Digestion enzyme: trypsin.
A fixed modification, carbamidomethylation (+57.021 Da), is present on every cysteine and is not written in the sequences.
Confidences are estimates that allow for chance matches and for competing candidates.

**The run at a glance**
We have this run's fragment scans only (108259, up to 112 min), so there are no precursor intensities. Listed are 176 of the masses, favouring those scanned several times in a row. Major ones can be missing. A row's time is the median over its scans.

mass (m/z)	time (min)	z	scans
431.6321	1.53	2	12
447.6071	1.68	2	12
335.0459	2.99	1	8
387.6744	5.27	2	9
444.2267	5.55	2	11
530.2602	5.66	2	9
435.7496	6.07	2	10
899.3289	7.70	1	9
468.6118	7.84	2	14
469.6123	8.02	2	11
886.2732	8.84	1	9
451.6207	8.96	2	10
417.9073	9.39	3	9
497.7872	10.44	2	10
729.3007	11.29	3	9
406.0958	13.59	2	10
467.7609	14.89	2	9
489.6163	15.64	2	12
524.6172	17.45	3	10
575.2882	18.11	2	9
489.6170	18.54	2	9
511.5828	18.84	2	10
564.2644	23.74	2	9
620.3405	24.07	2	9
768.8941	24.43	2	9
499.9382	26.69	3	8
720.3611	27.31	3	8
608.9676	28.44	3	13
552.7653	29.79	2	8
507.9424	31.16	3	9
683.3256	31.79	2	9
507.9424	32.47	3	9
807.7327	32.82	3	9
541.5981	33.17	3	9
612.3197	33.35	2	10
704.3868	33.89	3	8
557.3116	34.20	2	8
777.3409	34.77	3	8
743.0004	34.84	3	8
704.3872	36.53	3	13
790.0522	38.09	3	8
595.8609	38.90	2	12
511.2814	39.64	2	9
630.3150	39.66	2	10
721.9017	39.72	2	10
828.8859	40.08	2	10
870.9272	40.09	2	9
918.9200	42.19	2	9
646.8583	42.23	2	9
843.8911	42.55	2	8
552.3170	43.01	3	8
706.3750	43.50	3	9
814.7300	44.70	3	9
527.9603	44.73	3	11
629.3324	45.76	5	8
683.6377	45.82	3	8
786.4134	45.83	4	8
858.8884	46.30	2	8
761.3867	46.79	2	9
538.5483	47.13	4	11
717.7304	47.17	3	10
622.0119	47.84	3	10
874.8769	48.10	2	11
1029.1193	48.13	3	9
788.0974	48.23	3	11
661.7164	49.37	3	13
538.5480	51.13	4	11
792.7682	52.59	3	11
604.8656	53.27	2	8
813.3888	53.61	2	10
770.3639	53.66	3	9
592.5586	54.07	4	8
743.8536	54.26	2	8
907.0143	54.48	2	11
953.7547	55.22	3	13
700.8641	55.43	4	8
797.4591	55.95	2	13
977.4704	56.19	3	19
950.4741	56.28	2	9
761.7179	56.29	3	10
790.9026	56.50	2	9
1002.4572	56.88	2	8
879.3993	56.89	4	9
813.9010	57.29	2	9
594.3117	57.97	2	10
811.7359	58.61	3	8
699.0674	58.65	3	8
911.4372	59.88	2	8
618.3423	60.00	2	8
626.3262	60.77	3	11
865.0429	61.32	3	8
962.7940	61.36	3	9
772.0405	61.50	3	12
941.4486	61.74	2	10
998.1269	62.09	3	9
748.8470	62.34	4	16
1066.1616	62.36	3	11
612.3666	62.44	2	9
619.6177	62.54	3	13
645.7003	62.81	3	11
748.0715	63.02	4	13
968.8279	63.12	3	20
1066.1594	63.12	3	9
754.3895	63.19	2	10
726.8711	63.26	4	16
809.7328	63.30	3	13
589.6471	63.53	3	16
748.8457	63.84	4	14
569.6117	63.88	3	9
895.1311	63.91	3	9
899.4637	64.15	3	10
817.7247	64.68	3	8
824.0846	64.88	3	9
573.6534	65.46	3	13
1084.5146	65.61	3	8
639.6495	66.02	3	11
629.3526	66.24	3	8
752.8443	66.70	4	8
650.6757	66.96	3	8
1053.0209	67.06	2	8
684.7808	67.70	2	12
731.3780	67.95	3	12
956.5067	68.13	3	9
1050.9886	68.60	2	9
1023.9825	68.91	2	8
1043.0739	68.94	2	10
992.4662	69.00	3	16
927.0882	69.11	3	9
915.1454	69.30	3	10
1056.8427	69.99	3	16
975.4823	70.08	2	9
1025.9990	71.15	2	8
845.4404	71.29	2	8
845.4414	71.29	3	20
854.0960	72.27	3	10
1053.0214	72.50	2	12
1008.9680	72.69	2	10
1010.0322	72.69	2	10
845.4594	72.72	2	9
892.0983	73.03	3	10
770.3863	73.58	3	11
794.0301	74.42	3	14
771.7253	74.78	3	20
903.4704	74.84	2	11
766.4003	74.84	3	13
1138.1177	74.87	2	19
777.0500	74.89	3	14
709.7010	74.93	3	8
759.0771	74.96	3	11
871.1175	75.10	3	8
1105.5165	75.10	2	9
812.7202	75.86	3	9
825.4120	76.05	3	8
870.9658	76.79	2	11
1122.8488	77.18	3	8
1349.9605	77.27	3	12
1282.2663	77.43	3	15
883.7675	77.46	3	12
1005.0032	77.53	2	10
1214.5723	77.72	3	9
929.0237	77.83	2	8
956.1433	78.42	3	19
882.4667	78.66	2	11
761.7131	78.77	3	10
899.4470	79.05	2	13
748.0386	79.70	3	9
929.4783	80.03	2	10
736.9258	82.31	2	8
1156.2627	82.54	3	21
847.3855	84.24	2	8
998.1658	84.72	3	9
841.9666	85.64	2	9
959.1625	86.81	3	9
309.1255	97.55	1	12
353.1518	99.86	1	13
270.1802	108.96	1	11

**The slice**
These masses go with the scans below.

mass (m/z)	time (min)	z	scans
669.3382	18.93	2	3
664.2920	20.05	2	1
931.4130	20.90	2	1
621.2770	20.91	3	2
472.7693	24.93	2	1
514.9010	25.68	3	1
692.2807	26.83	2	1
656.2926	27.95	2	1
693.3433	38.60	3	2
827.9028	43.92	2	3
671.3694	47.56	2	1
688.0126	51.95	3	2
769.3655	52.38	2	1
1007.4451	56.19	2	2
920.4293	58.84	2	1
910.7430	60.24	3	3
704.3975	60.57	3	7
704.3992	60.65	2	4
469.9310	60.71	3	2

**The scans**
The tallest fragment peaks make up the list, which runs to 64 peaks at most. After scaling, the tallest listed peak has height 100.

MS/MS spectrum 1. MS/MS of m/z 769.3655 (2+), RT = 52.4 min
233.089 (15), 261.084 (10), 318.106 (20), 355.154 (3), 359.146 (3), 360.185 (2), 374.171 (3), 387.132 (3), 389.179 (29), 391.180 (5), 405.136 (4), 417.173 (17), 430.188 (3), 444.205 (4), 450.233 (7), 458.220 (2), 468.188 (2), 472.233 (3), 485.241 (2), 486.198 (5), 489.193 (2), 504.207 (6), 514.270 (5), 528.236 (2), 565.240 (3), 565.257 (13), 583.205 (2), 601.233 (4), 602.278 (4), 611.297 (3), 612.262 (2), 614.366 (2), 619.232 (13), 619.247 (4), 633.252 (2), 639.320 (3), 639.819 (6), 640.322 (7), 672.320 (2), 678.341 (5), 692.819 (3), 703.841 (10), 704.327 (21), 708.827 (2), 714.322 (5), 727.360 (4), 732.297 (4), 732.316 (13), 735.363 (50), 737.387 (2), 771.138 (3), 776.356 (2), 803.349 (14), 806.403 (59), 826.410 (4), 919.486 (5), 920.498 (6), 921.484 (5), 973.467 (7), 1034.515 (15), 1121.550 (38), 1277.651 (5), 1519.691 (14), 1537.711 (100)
Fragment assignments: -
Best match: unidentified

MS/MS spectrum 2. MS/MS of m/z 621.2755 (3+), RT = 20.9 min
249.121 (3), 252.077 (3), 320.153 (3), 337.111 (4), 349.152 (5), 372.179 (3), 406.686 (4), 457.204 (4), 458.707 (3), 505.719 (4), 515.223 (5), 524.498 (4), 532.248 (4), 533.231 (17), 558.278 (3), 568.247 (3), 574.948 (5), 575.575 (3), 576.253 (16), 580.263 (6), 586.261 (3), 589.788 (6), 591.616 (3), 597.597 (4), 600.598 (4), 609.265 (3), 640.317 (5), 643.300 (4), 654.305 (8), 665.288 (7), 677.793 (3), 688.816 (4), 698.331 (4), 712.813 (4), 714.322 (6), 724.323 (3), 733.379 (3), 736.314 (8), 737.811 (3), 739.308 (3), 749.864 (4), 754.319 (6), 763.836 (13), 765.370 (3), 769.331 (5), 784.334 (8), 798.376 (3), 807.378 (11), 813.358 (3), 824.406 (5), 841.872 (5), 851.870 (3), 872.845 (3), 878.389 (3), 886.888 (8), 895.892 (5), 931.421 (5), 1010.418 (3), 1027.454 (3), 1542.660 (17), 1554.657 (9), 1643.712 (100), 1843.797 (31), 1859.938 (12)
Fragment assignments: 337.111: y3 +SCA, 533.231: y5 +PV, 784.334: y8 +GGH, 736.314: y15²⁺, 1542.660: y16 +A, 1643.712: y17 +T, 895.892: y18²⁺ +F, 597.597: y18³⁺, 931.421: b10, 886.888: b18²⁺, 515.223: y5-H2O, 813.358: y17-H2O²⁺, 406.686: b9-H2O²⁺, 457.204: b10-H2O²⁺, 249.121: internal-FT
Best match: AFTAGSHGTTFGGHPVSCA
Assignment confidence: 90%

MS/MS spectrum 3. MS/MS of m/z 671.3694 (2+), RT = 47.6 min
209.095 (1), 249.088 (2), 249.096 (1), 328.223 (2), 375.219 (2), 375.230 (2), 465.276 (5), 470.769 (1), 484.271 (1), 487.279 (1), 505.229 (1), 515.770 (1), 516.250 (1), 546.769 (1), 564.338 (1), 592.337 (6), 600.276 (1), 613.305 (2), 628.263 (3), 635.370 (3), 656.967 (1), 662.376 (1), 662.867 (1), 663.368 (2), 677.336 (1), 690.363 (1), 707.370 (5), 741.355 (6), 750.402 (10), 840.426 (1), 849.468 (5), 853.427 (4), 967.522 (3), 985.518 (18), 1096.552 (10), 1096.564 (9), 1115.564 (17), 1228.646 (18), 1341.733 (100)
Fragment assignments: 375.219: y3 +EVK, 635.370: y5 +FL, 750.402: y6 +D, 849.468: y7 +V, 1115.564: y9 +EH, 1228.646: y10 +I, 592.337: b5, 707.370: b6 +D, 967.522: b8 +FL, 484.271: b8²⁺, 1096.564: b9 +E, 328.223: a3, 662.376: parent-H2O²⁺, 662.867: parent-NH3²⁺, 1341.733: parent, 505.229: internal-DFLE
Best match: IIEHVDFLEVK
Assignment confidence: 99%

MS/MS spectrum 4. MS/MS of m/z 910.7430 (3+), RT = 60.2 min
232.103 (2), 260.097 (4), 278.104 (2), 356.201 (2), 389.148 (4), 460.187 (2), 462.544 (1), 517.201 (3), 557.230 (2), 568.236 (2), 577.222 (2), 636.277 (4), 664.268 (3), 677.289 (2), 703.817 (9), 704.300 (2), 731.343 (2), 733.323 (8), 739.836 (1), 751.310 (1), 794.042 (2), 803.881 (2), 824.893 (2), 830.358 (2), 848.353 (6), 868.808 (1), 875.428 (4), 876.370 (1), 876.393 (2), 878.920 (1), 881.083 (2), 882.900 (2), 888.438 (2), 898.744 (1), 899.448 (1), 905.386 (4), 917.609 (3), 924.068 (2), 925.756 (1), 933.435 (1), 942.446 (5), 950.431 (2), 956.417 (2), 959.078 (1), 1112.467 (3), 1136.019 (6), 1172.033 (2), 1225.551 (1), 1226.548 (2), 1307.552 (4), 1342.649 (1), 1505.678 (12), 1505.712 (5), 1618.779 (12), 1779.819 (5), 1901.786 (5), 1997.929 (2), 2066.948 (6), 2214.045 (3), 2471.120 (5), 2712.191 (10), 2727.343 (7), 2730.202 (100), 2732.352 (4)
Fragment assignments: 636.277: y5, 733.323: y6 +P, 848.353: y7 +D, 1112.467: y9 +YT, 1225.551: y10 +I, 577.222: b5, 1307.552: b11, 703.817: b12²⁺ +V, 1505.678: b13 +V, 1618.779: b14 +I, 1997.929: b17 +YTD, 830.358: y7-H2O, 882.900: b15-NH3²⁺, 933.435: b16-NH3²⁺, 389.148: internal-CEV, 1226.548: y10 isotope
Best match: NEFDAVVDKCEVVIYTDPAECTR
Assignment confidence: 90%

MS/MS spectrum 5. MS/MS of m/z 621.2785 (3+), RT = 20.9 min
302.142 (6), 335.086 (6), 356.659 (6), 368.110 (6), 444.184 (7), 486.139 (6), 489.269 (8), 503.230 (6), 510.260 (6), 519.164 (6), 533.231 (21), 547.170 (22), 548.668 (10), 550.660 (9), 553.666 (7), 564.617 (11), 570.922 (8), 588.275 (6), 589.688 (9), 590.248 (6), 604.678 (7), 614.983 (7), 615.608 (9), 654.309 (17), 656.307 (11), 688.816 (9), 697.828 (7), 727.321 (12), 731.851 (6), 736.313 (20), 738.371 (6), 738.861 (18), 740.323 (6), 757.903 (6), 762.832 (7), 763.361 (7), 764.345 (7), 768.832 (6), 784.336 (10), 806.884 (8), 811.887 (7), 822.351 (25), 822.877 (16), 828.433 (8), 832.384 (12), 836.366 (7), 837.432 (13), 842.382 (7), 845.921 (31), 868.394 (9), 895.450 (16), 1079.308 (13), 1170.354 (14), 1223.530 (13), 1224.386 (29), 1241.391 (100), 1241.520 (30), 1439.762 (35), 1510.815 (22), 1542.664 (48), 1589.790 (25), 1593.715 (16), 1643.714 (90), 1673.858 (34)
Same precursor as scan 2 and at about the same time. Recurring here: scan 2's y5, y8, y15²⁺, y16 and y17.
Fragment assignments: 533.231: y5, 727.321: y7 +GH, 784.336: y8 +G, 736.313: y15²⁺, 1542.664: y16 +A, 1643.714: y17 +T, 822.351: y17²⁺, 763.361: b16²⁺, 806.884: b17²⁺ +S, 762.832: y16-H2O²⁺, 302.142: b3-H2O, 654.309: b7-H2O, 656.307: b14-H2O²⁺, 615.608: parent-NH3³⁺
Best match: AFTAGSHGTTFGGHPVSCA
Assignment confidence: 80%

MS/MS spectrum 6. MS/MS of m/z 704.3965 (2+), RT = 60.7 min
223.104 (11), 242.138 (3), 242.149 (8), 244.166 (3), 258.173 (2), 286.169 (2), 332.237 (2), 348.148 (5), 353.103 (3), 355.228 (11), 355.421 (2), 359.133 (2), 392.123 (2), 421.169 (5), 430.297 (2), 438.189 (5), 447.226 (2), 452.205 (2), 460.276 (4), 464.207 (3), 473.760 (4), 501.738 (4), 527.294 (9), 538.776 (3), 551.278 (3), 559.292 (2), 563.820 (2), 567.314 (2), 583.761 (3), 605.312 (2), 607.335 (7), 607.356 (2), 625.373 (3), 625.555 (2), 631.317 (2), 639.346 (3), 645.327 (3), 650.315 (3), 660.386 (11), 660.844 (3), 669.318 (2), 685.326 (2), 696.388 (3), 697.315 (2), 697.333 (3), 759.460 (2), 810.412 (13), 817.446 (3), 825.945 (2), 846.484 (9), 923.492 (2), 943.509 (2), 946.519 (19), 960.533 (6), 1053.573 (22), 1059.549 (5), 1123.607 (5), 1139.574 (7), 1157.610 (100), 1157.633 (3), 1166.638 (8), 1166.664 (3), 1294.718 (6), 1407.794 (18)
Fragment assignments: 244.166: y2 +PK, 1053.573: y9, 527.294: y9²⁺, 1166.664: y10 +I, 1294.718: y11 +Q, 242.149: b2 +IQ, 355.228: b3 +I, 567.314: b5 +PD, 639.346: y11-NH3²⁺, 1407.794: parent
Best match: IQIPDYAHLLPK
Assignment confidence: 90%

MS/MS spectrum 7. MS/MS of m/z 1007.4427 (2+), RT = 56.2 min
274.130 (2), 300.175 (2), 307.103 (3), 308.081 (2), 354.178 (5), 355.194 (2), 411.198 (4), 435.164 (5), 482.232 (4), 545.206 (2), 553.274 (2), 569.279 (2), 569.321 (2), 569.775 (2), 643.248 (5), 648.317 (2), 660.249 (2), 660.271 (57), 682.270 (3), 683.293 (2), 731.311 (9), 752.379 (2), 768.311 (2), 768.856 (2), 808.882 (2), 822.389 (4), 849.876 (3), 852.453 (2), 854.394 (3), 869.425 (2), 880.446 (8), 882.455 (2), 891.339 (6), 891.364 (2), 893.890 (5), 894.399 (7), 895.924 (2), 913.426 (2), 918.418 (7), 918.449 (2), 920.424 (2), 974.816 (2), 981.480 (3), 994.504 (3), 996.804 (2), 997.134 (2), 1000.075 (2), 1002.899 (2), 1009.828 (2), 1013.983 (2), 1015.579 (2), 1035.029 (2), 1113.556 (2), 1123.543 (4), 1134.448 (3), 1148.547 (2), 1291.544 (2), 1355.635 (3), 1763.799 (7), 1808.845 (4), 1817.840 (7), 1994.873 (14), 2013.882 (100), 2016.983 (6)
Fragment assignments: 307.103: y3 +GAC, 435.164: y4 +Q, 660.271: y6 +PQ, 731.311: y7 +A, 891.339: y8 +C, 1134.448: y10 +GW, 849.876: y16²⁺, 880.446: b9, 1123.543: b11 +GW, 854.394: b16²⁺, 918.418: b18²⁺ +GA, 643.248: y6-NH3, 553.274: b11-H2O²⁺, 1817.840: b18-H2O, 852.453: a9, 2013.882: parent, 411.198: internal-PQQG, 482.232: internal-PQQGA
Best match: DISGLTHGVGWCAPQQGAC
Assignment confidence: 90%

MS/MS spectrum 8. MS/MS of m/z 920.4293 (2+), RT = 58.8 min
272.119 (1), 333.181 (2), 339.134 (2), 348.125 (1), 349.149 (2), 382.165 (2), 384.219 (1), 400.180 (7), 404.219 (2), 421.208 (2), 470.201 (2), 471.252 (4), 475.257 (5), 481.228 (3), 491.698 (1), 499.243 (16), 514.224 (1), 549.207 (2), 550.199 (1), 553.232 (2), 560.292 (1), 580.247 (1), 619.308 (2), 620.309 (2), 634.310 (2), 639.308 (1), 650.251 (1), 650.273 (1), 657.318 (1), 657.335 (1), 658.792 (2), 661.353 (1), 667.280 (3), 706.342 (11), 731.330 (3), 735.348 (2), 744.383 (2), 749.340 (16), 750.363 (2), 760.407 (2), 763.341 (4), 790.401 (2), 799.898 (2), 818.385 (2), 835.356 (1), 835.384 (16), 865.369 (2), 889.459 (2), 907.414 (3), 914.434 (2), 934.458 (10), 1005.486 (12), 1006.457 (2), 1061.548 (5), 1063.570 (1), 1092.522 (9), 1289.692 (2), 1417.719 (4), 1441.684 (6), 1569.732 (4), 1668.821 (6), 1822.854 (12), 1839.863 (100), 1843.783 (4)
Fragment assignments: -
Best match: unidentified

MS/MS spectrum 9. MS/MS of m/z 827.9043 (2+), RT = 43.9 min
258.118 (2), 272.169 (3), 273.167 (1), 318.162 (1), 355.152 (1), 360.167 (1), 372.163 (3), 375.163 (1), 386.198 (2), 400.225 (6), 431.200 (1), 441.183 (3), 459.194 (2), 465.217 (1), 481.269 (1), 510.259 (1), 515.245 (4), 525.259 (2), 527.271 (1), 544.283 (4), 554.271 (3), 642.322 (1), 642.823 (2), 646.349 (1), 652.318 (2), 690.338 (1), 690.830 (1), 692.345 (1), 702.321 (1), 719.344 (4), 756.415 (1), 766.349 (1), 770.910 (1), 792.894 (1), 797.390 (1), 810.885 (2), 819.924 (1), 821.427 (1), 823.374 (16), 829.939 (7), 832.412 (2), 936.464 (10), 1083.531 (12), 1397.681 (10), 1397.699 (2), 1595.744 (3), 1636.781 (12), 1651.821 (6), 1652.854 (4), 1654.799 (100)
Fragment assignments: 272.169: y2 +PR, 400.225: y3 +Q, 515.245: y4 +D, 652.318: y5 +H, 766.349: y6 +N, 823.374: y7 +G, 936.464: y8 +L, 1083.531: y9 +F, 642.322: y11²⁺ +SL, 1397.699: y12 +N, 258.118: b2 +AW, 372.163: b3 +N, 459.194: b4 +S, 719.344: b6 +LF, 690.338: y12-H2O²⁺, 690.830: y12-NH3²⁺, 441.183: b4-H2O, 554.271: b5-H2O, 702.321: b6-NH3, 431.200: a4, 1654.799: parent, 642.823: y11²⁺ isotope
Best match: AWNSLFLGNHDQPR
Assignment confidence: 99%

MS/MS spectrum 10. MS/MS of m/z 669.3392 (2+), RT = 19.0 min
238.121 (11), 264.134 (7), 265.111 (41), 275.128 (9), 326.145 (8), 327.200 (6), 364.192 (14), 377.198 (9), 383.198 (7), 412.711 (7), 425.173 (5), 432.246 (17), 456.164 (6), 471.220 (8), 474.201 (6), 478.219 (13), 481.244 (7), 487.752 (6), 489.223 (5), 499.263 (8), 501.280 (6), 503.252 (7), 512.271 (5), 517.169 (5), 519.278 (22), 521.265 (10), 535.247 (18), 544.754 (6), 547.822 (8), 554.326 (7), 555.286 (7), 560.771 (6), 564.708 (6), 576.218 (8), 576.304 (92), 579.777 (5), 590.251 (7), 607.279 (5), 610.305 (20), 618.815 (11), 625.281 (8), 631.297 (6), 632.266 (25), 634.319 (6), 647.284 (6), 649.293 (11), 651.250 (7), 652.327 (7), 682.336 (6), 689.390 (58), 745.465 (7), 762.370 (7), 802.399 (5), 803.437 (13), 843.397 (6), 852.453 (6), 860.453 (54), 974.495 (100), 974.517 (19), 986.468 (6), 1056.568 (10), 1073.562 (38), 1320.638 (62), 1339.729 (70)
Fragment assignments: 576.304: y6, 689.390: y7 +L, 803.437: y8 +N, 860.453: y9 +G, 974.495: y10 +N, 487.752: y10²⁺, 1073.562: y11 +V, 618.815: y12²⁺ +Y, 535.247: b5, 649.293: b6 +N, 762.370: b7 +L, 501.280: y5-H2O, 610.305: y12-NH3²⁺, 632.266: b6-NH3
Best match: TYVNGNLGSGTVR
Assignment confidence: 99%

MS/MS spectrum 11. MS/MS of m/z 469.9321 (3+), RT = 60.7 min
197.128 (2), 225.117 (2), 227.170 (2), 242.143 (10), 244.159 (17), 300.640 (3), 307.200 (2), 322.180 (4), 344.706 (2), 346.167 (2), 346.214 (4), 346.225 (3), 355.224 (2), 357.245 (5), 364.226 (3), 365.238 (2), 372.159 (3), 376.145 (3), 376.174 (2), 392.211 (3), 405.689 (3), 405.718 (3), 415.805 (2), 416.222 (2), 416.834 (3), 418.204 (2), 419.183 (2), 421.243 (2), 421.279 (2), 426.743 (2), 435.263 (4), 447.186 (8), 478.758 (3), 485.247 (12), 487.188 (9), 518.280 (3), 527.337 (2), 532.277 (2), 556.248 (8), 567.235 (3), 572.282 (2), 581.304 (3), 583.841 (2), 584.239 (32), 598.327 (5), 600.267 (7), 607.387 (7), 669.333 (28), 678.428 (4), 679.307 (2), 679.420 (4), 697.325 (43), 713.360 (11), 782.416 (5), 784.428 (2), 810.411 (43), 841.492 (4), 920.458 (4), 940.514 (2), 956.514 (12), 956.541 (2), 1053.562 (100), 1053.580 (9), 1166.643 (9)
Fragment assignments: 357.245: y3 +LPK, 607.387: y5 +HL, 678.428: y6 +A, 841.492: y7 +Y, 421.243: y7²⁺, 956.514: y8 +D, 478.758: y8²⁺, 1053.580: y9 +P, 1166.643: y10 +I, 583.841: y10²⁺, 518.280: y9-H2O²⁺, 225.117: b2-NH3, 435.263: b4-NH3, 713.360: b6-NH3, 920.458: b8-H2O
Best match: IQIPDYAHLLPK
Assignment confidence: 99%

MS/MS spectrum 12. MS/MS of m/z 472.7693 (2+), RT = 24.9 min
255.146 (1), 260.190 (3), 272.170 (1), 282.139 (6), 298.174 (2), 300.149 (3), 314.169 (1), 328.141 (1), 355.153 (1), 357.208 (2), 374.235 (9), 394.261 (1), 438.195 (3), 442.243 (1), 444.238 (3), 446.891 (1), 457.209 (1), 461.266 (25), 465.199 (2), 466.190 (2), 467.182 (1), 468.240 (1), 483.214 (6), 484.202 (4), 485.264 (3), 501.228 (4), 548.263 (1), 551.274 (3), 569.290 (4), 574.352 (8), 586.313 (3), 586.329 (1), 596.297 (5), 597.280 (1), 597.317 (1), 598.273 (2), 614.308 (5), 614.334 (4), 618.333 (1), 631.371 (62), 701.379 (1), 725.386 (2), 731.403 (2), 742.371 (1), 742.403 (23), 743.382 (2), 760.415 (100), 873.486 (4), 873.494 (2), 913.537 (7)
Fragment assignments: 260.190: y2 +LK, 374.235: y3 +N, 461.266: y4 +S, 574.352: y5 +L, 631.371: y6 +G, 760.415: y7 +E, 873.494: y8 +I, 314.169: b3 +AIE, 357.208: y3-NH3, 444.238: y4-NH3, 742.403: y7-H2O, 743.382: y7-NH3
Best match: AIEGLSNLK
Assignment confidence: 98%

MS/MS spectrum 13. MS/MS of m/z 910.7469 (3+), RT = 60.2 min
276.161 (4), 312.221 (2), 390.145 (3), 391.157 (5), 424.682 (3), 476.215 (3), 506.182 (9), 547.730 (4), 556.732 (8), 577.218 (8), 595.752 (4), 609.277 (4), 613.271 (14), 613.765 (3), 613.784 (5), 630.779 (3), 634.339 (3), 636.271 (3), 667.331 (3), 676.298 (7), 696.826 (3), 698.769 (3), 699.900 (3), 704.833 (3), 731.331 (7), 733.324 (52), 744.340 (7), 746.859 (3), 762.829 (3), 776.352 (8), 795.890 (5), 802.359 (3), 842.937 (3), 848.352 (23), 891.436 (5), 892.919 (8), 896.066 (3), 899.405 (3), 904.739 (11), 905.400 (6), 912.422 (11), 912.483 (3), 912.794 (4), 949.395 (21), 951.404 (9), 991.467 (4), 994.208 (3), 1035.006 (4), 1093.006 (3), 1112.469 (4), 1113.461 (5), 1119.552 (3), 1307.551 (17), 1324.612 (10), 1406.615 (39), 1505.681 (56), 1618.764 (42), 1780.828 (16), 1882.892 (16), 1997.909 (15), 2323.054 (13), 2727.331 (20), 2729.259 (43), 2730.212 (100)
Same precursor as scan 4 and at about the same time. Recurring here: that scan's b11, b13, b14, b17, y5, y6, y7 and y9.
Fragment assignments: 276.161: y2 +TR, 636.271: y5 +AEC, 733.324: y6 +P, 848.352: y7 +D, 424.682: y7²⁺, 949.395: y8 +T, 1112.469: y9 +Y, 556.732: y9²⁺, 613.271: y10²⁺ +I, 1324.612: y11 +V, 391.157: b3 +NEF, 506.182: b4 +D, 577.218: b5 +A, 676.298: b6 +V, 1307.551: b11, 1406.615: b12 +V, 1505.681: b13 +V, 1618.764: b14 +I, 891.436: b15²⁺ +Y, 1882.892: b16 +T, 1997.909: b17 +D, 547.730: y9-H2O²⁺, 912.422: y15-NH3²⁺, 2323.054: y20-NH3, 744.340: b13-H2O²⁺, 904.739: parent-H2O³⁺, 2730.212: parent
Best match: NEFDAVVDKCEVVIYTDPAECTR
Assignment confidence: 99%

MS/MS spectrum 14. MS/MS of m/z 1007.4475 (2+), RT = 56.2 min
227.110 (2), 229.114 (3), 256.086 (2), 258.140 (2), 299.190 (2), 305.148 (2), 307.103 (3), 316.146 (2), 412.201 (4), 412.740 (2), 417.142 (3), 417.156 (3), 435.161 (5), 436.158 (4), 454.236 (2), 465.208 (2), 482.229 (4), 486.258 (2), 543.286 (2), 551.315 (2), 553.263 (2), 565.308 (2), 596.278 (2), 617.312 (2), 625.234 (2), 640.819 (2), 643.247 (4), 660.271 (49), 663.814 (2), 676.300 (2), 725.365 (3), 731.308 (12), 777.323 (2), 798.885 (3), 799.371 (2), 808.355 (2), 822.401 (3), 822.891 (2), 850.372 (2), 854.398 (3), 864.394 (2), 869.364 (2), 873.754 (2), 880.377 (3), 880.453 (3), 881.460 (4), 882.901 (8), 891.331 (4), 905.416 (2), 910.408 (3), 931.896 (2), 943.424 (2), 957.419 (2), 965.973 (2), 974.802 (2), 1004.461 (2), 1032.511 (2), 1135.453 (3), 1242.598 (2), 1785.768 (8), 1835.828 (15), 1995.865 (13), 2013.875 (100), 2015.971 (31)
Same precursor as scan 7 and at about the same time. The peaks in common include scan 7's b9, b16²⁺, y3, y4, y6, y7 and y8.
Fragment assignments: 307.103: y3 +GAC, 435.161: y4 +Q, 660.271: y6 +PQ, 731.308: y7 +A, 891.331: y8 +C, 1785.768: y17, 229.114: b2 +DI, 316.146: b3 +S, 486.258: b5 +GL, 880.453: b9, 854.398: b16²⁺, 882.901: b17²⁺ +G, 1835.828: b18 +A, 643.247: y6-NH3, 553.263: b11-H2O²⁺, 2013.875: parent, 258.140: internal-ISG, 482.229: internal-PQQGA
Best match: DISGLTHGVGWCAPQQGAC
Assignment confidence: 99%

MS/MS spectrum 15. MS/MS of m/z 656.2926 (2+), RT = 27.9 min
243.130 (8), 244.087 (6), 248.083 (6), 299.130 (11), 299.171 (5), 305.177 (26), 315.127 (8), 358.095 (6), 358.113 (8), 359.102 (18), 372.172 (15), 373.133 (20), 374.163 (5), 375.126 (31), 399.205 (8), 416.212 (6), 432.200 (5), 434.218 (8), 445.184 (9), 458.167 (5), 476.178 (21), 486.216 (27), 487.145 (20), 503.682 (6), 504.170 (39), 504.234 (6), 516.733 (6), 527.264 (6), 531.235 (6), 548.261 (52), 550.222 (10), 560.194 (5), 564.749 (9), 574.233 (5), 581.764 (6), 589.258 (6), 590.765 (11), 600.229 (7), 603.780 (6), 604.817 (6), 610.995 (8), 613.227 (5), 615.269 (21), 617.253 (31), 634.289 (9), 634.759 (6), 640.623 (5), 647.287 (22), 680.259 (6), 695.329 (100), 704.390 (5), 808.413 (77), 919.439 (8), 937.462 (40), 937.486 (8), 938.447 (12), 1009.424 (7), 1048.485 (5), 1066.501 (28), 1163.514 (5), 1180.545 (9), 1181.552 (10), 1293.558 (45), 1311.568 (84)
Fragment assignments: 305.177: y3 +ASK, 434.218: y4 +E, 548.261: y5 +N, 695.329: y6 +F, 808.413: y7 +L, 937.462: y8 +E, 1066.501: y9 +E, 1180.545: y10 +N, 590.765: y10²⁺, 375.126: b3 +MNE, 504.170: b4 +E, 617.253: b5 +L, 416.212: y4-H2O, 531.235: y5-NH3, 919.439: y8-H2O, 1048.485: y9-H2O, 1163.514: y10-NH3, 581.764: y10-H2O²⁺, 358.113: b3-NH3, 487.145: b4-NH3, 600.229: b5-NH3, 476.178: a4, 589.258: a5, 647.287: parent-H2O²⁺, 1311.568: parent, 243.130: internal-EL, 315.127: internal-NEA, 372.172: internal-EEL, 373.133: internal-NEE, 486.216: internal-NEEL, 1181.552: y10 isotope
Best match: MNEELFNEASK
Assignment confidence: 99%

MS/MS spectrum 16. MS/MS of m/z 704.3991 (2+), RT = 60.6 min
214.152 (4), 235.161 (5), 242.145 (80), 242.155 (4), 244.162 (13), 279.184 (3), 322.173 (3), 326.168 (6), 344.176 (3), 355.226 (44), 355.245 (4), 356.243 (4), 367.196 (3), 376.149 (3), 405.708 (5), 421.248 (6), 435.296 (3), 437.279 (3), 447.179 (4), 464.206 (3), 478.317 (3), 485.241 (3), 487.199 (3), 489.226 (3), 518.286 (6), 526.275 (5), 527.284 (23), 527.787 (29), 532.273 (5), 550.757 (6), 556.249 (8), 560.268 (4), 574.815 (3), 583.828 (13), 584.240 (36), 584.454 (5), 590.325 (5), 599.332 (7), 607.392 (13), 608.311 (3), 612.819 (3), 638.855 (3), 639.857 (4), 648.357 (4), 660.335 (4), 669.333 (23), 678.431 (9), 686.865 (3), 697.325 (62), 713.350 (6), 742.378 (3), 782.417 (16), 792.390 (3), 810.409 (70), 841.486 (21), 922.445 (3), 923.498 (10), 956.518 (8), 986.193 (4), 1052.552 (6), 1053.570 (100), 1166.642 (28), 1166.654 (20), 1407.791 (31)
The same precursor as scan 6 and at about the same time. The peaks in common include scan 6's b2, y2, y9, y9²⁺ and y10.
Fragment assignments: 244.162: y2 +PK, 607.392: y5 +HLL, 678.431: y6 +A, 841.486: y7 +Y, 421.248: y7²⁺, 956.518: y8 +D, 1053.570: y9 +P, 527.284: y9²⁺, 1166.654: y10 +I, 583.828: y10²⁺, 242.155: b2 +IQ, 526.275: b9²⁺, 518.286: y9-H2O²⁺, 638.855: y11-H2O²⁺, 713.350: b6-NH3, 214.152: a2, 1407.791: parent, 326.168: internal-IPD, 376.149: internal-PDY, 584.240: internal-PDYAH, 697.325: internal-PDYAHL, 527.787: y9²⁺ isotope
Best match: IQIPDYAHLLPK
Assignment confidence: 99%

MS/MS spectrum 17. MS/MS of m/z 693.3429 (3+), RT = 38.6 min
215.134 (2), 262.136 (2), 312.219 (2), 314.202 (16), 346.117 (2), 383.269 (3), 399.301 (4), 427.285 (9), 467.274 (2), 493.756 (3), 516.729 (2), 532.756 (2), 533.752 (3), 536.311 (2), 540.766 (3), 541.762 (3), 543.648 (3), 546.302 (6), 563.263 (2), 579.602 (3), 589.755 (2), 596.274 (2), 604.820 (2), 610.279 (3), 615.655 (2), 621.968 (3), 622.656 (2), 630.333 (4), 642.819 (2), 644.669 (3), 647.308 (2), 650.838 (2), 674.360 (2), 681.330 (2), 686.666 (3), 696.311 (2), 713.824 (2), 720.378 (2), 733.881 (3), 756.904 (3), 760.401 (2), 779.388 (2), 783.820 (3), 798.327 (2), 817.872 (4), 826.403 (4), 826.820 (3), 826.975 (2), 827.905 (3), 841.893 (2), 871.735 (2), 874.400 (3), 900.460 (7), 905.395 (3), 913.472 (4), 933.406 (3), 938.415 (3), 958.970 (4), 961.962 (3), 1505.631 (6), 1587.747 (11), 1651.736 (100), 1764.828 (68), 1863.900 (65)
Fragment assignments: 262.136: y2 +DK, 563.263: y5 +EAT, 540.766: y9²⁺, 1651.736: y14, 1764.828: y15 +L, 1863.900: y16 +V, 621.968: y16³⁺, 215.134: b2 +TI, 314.202: b3 +V, 427.285: b4 +L, 589.755: y10-NH3²⁺, 817.872: y14-NH3²⁺, 874.400: y15-NH3²⁺, 642.819: b11-NH3²⁺
Best match: TIVLPETEDM[Oxidation]RTIEATDK
Assignment confidence: 45%
Alternative assignments: TIVLPETEDM[Oxidation]RTLEATDK, probability 45%
I/L variants: identical fragment masses.

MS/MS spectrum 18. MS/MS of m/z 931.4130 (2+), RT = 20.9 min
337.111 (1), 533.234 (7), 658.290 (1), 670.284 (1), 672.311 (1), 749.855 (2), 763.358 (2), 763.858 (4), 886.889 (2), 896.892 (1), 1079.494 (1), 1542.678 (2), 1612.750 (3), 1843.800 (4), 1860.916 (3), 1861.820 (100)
The same neutral mass as scan 2, at another charge and at about the same time. Shared peaks include scan 2's b18²⁺, y3, y5 and y16.
Fragment assignments: 337.111: y3 +SCA, 533.234: y5 +PV, 670.284: y6 +H, 1542.678: y16, 672.311: b7, 763.358: b16²⁺, 1612.750: b17 +S, 886.889: b18²⁺ +C, 1861.820: parent, 763.858: b16²⁺ isotope
Best match: AFTAGSHGTTFGGHPVSCA
Assignment confidence: 90%

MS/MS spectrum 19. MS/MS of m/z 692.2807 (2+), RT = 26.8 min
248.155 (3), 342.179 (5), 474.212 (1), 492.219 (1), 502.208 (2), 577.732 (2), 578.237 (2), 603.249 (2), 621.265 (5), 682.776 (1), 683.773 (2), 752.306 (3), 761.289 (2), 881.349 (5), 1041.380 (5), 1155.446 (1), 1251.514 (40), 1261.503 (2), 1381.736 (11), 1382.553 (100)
Fragment assignments: 248.155: y2 +TK, 492.219: y4 +ED, 621.265: y5 +E, 752.306: y6 +M, 881.349: y7 +E, 1041.380: y8 +C, 577.732: y9²⁺ +L, 1251.514: y10 +P, 342.179: b3 +MPL, 502.208: b4 +C, 474.212: y4-H2O, 603.249: y5-H2O, 682.776: parent-H2O²⁺, 1382.553: parent, 578.237: y9²⁺ isotope
Best match: MPLCEMEEDTK as its M+1 isotope
Assignment confidence: 99%

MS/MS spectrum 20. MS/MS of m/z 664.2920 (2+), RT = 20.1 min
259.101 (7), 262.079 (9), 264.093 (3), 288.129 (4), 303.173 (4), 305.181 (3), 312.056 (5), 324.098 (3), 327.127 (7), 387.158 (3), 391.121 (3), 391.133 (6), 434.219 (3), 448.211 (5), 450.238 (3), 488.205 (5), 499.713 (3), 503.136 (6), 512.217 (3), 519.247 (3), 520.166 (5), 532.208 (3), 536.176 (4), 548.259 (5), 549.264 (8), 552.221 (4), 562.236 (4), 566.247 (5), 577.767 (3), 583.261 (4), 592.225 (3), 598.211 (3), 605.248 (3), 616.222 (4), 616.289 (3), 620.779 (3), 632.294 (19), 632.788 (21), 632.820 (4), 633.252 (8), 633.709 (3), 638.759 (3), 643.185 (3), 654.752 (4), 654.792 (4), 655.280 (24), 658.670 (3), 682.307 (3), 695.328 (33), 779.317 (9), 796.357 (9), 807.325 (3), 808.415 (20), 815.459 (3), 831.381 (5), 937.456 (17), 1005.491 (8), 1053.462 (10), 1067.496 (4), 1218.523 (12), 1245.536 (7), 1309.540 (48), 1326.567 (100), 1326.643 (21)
Compared with scan 15, the neutral mass is about 16.00 Da heavier. Recurring here: scan 15's y3, y4, y5, y6, y7 and y8. Shifted by that mass: scan 15's b3 to 391.133, b4 to 520.166, b5 to 633.252.
Fragment assignments: 305.181: y3 +ASK, 434.219: y4 +E, 548.259: y5 +N, 695.328: y6 +F, 808.415: y7 +L, 937.456: y8 +E, 262.079: b2 +M[Oxidation]N, 391.133: b3 +E, 520.166: b4 +E, 633.252: b5 +L, 327.127: b3-CH4SO, 503.136: b4-NH3, 616.222: b5-NH3, 632.294: parent-CH4SO²⁺, 655.280: parent-H2O²⁺
Best match: M[Oxidation]NEELFNEASK
Assignment confidence: 99%

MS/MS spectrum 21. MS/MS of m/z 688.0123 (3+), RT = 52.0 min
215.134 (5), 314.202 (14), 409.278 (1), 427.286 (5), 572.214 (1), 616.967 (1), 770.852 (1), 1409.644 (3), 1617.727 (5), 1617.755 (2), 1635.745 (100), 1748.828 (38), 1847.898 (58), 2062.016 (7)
Fragment assignments: 1409.644: y12, 1635.745: y14 +PE, 1748.828: y15 +L, 1847.898: y16 +V, 215.134: b2 +TI, 314.202: b3 +V, 427.286: b4 +L, 1617.755: y14-H2O, 409.278: b4-H2O, 2062.016: parent, 572.214: internal-PETED
Best match: TIVLPETEDMRTIEATDK
Assignment confidence: 30%
Alternative assignments: TIVLPETEDMRTLEATDK, probability 30%
I/L variants: identical fragment masses.

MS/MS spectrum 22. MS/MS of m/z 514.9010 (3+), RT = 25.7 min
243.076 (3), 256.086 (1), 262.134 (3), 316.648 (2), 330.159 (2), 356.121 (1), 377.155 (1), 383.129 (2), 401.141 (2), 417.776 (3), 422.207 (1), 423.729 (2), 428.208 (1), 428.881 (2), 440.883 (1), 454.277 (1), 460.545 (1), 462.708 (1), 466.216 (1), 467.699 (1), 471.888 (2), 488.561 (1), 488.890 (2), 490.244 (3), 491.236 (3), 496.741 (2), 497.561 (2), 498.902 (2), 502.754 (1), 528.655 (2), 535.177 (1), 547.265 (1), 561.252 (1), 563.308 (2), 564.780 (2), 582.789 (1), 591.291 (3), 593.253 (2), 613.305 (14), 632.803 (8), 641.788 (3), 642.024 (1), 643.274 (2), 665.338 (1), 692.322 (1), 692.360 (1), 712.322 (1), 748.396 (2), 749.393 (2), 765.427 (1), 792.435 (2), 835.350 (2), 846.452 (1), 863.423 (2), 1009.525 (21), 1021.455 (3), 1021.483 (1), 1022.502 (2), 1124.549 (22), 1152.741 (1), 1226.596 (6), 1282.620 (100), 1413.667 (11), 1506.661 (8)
Fragment assignments: 262.134: y2 +DK, 490.244: y4 +ID, 591.291: y5 +T, 846.452: y7 +RV, 423.729: y7²⁺, 1009.525: y8 +Y, 1124.549: y9 +D, 613.305: y10²⁺ +T, 1282.620: y11 +G, 428.208: y11³⁺, 1413.667: y12 +M, 471.888: y12³⁺, 632.803: y11-H2O²⁺, 243.076: b2-H2O, 401.141: b4-H2O, 835.350: b7-H2O, 467.699: b8-H2O²⁺
Best match: EMGTDYRVTIDDK
Assignment confidence: 99%

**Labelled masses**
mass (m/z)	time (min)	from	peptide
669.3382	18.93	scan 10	TYVNGNLGSGTVR
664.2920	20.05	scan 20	M[Oxidation]NEELFNEASK
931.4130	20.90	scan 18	AFTAGSHGTTFGGHPVSCA
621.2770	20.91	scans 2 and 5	AFTAGSHGTTFGGHPVSCA
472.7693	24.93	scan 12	AIEGLSNLK
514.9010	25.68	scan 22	EMGTDYRVTIDDK
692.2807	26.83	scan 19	MPLCEMEEDTK as its M+1 isotope
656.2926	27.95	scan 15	MNEELFNEASK
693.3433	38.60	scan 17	TIVLPETEDM[Oxidation]RTIEATDK (I or L uncertain)
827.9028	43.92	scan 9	AWNSLFLGNHDQPR
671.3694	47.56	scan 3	IIEHVDFLEVK
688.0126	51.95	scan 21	TIVLPETEDMRTIEATDK (only a guess)
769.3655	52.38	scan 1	unlabelled
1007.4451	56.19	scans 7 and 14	DISGLTHGVGWCAPQQGAC
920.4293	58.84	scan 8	unlabelled
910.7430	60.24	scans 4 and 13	NEFDAVVDKCEVVIYTDPAECTR
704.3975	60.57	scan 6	IQIPDYAHLLPK
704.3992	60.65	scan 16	IQIPDYAHLLPK
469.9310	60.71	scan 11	IQIPDYAHLLPK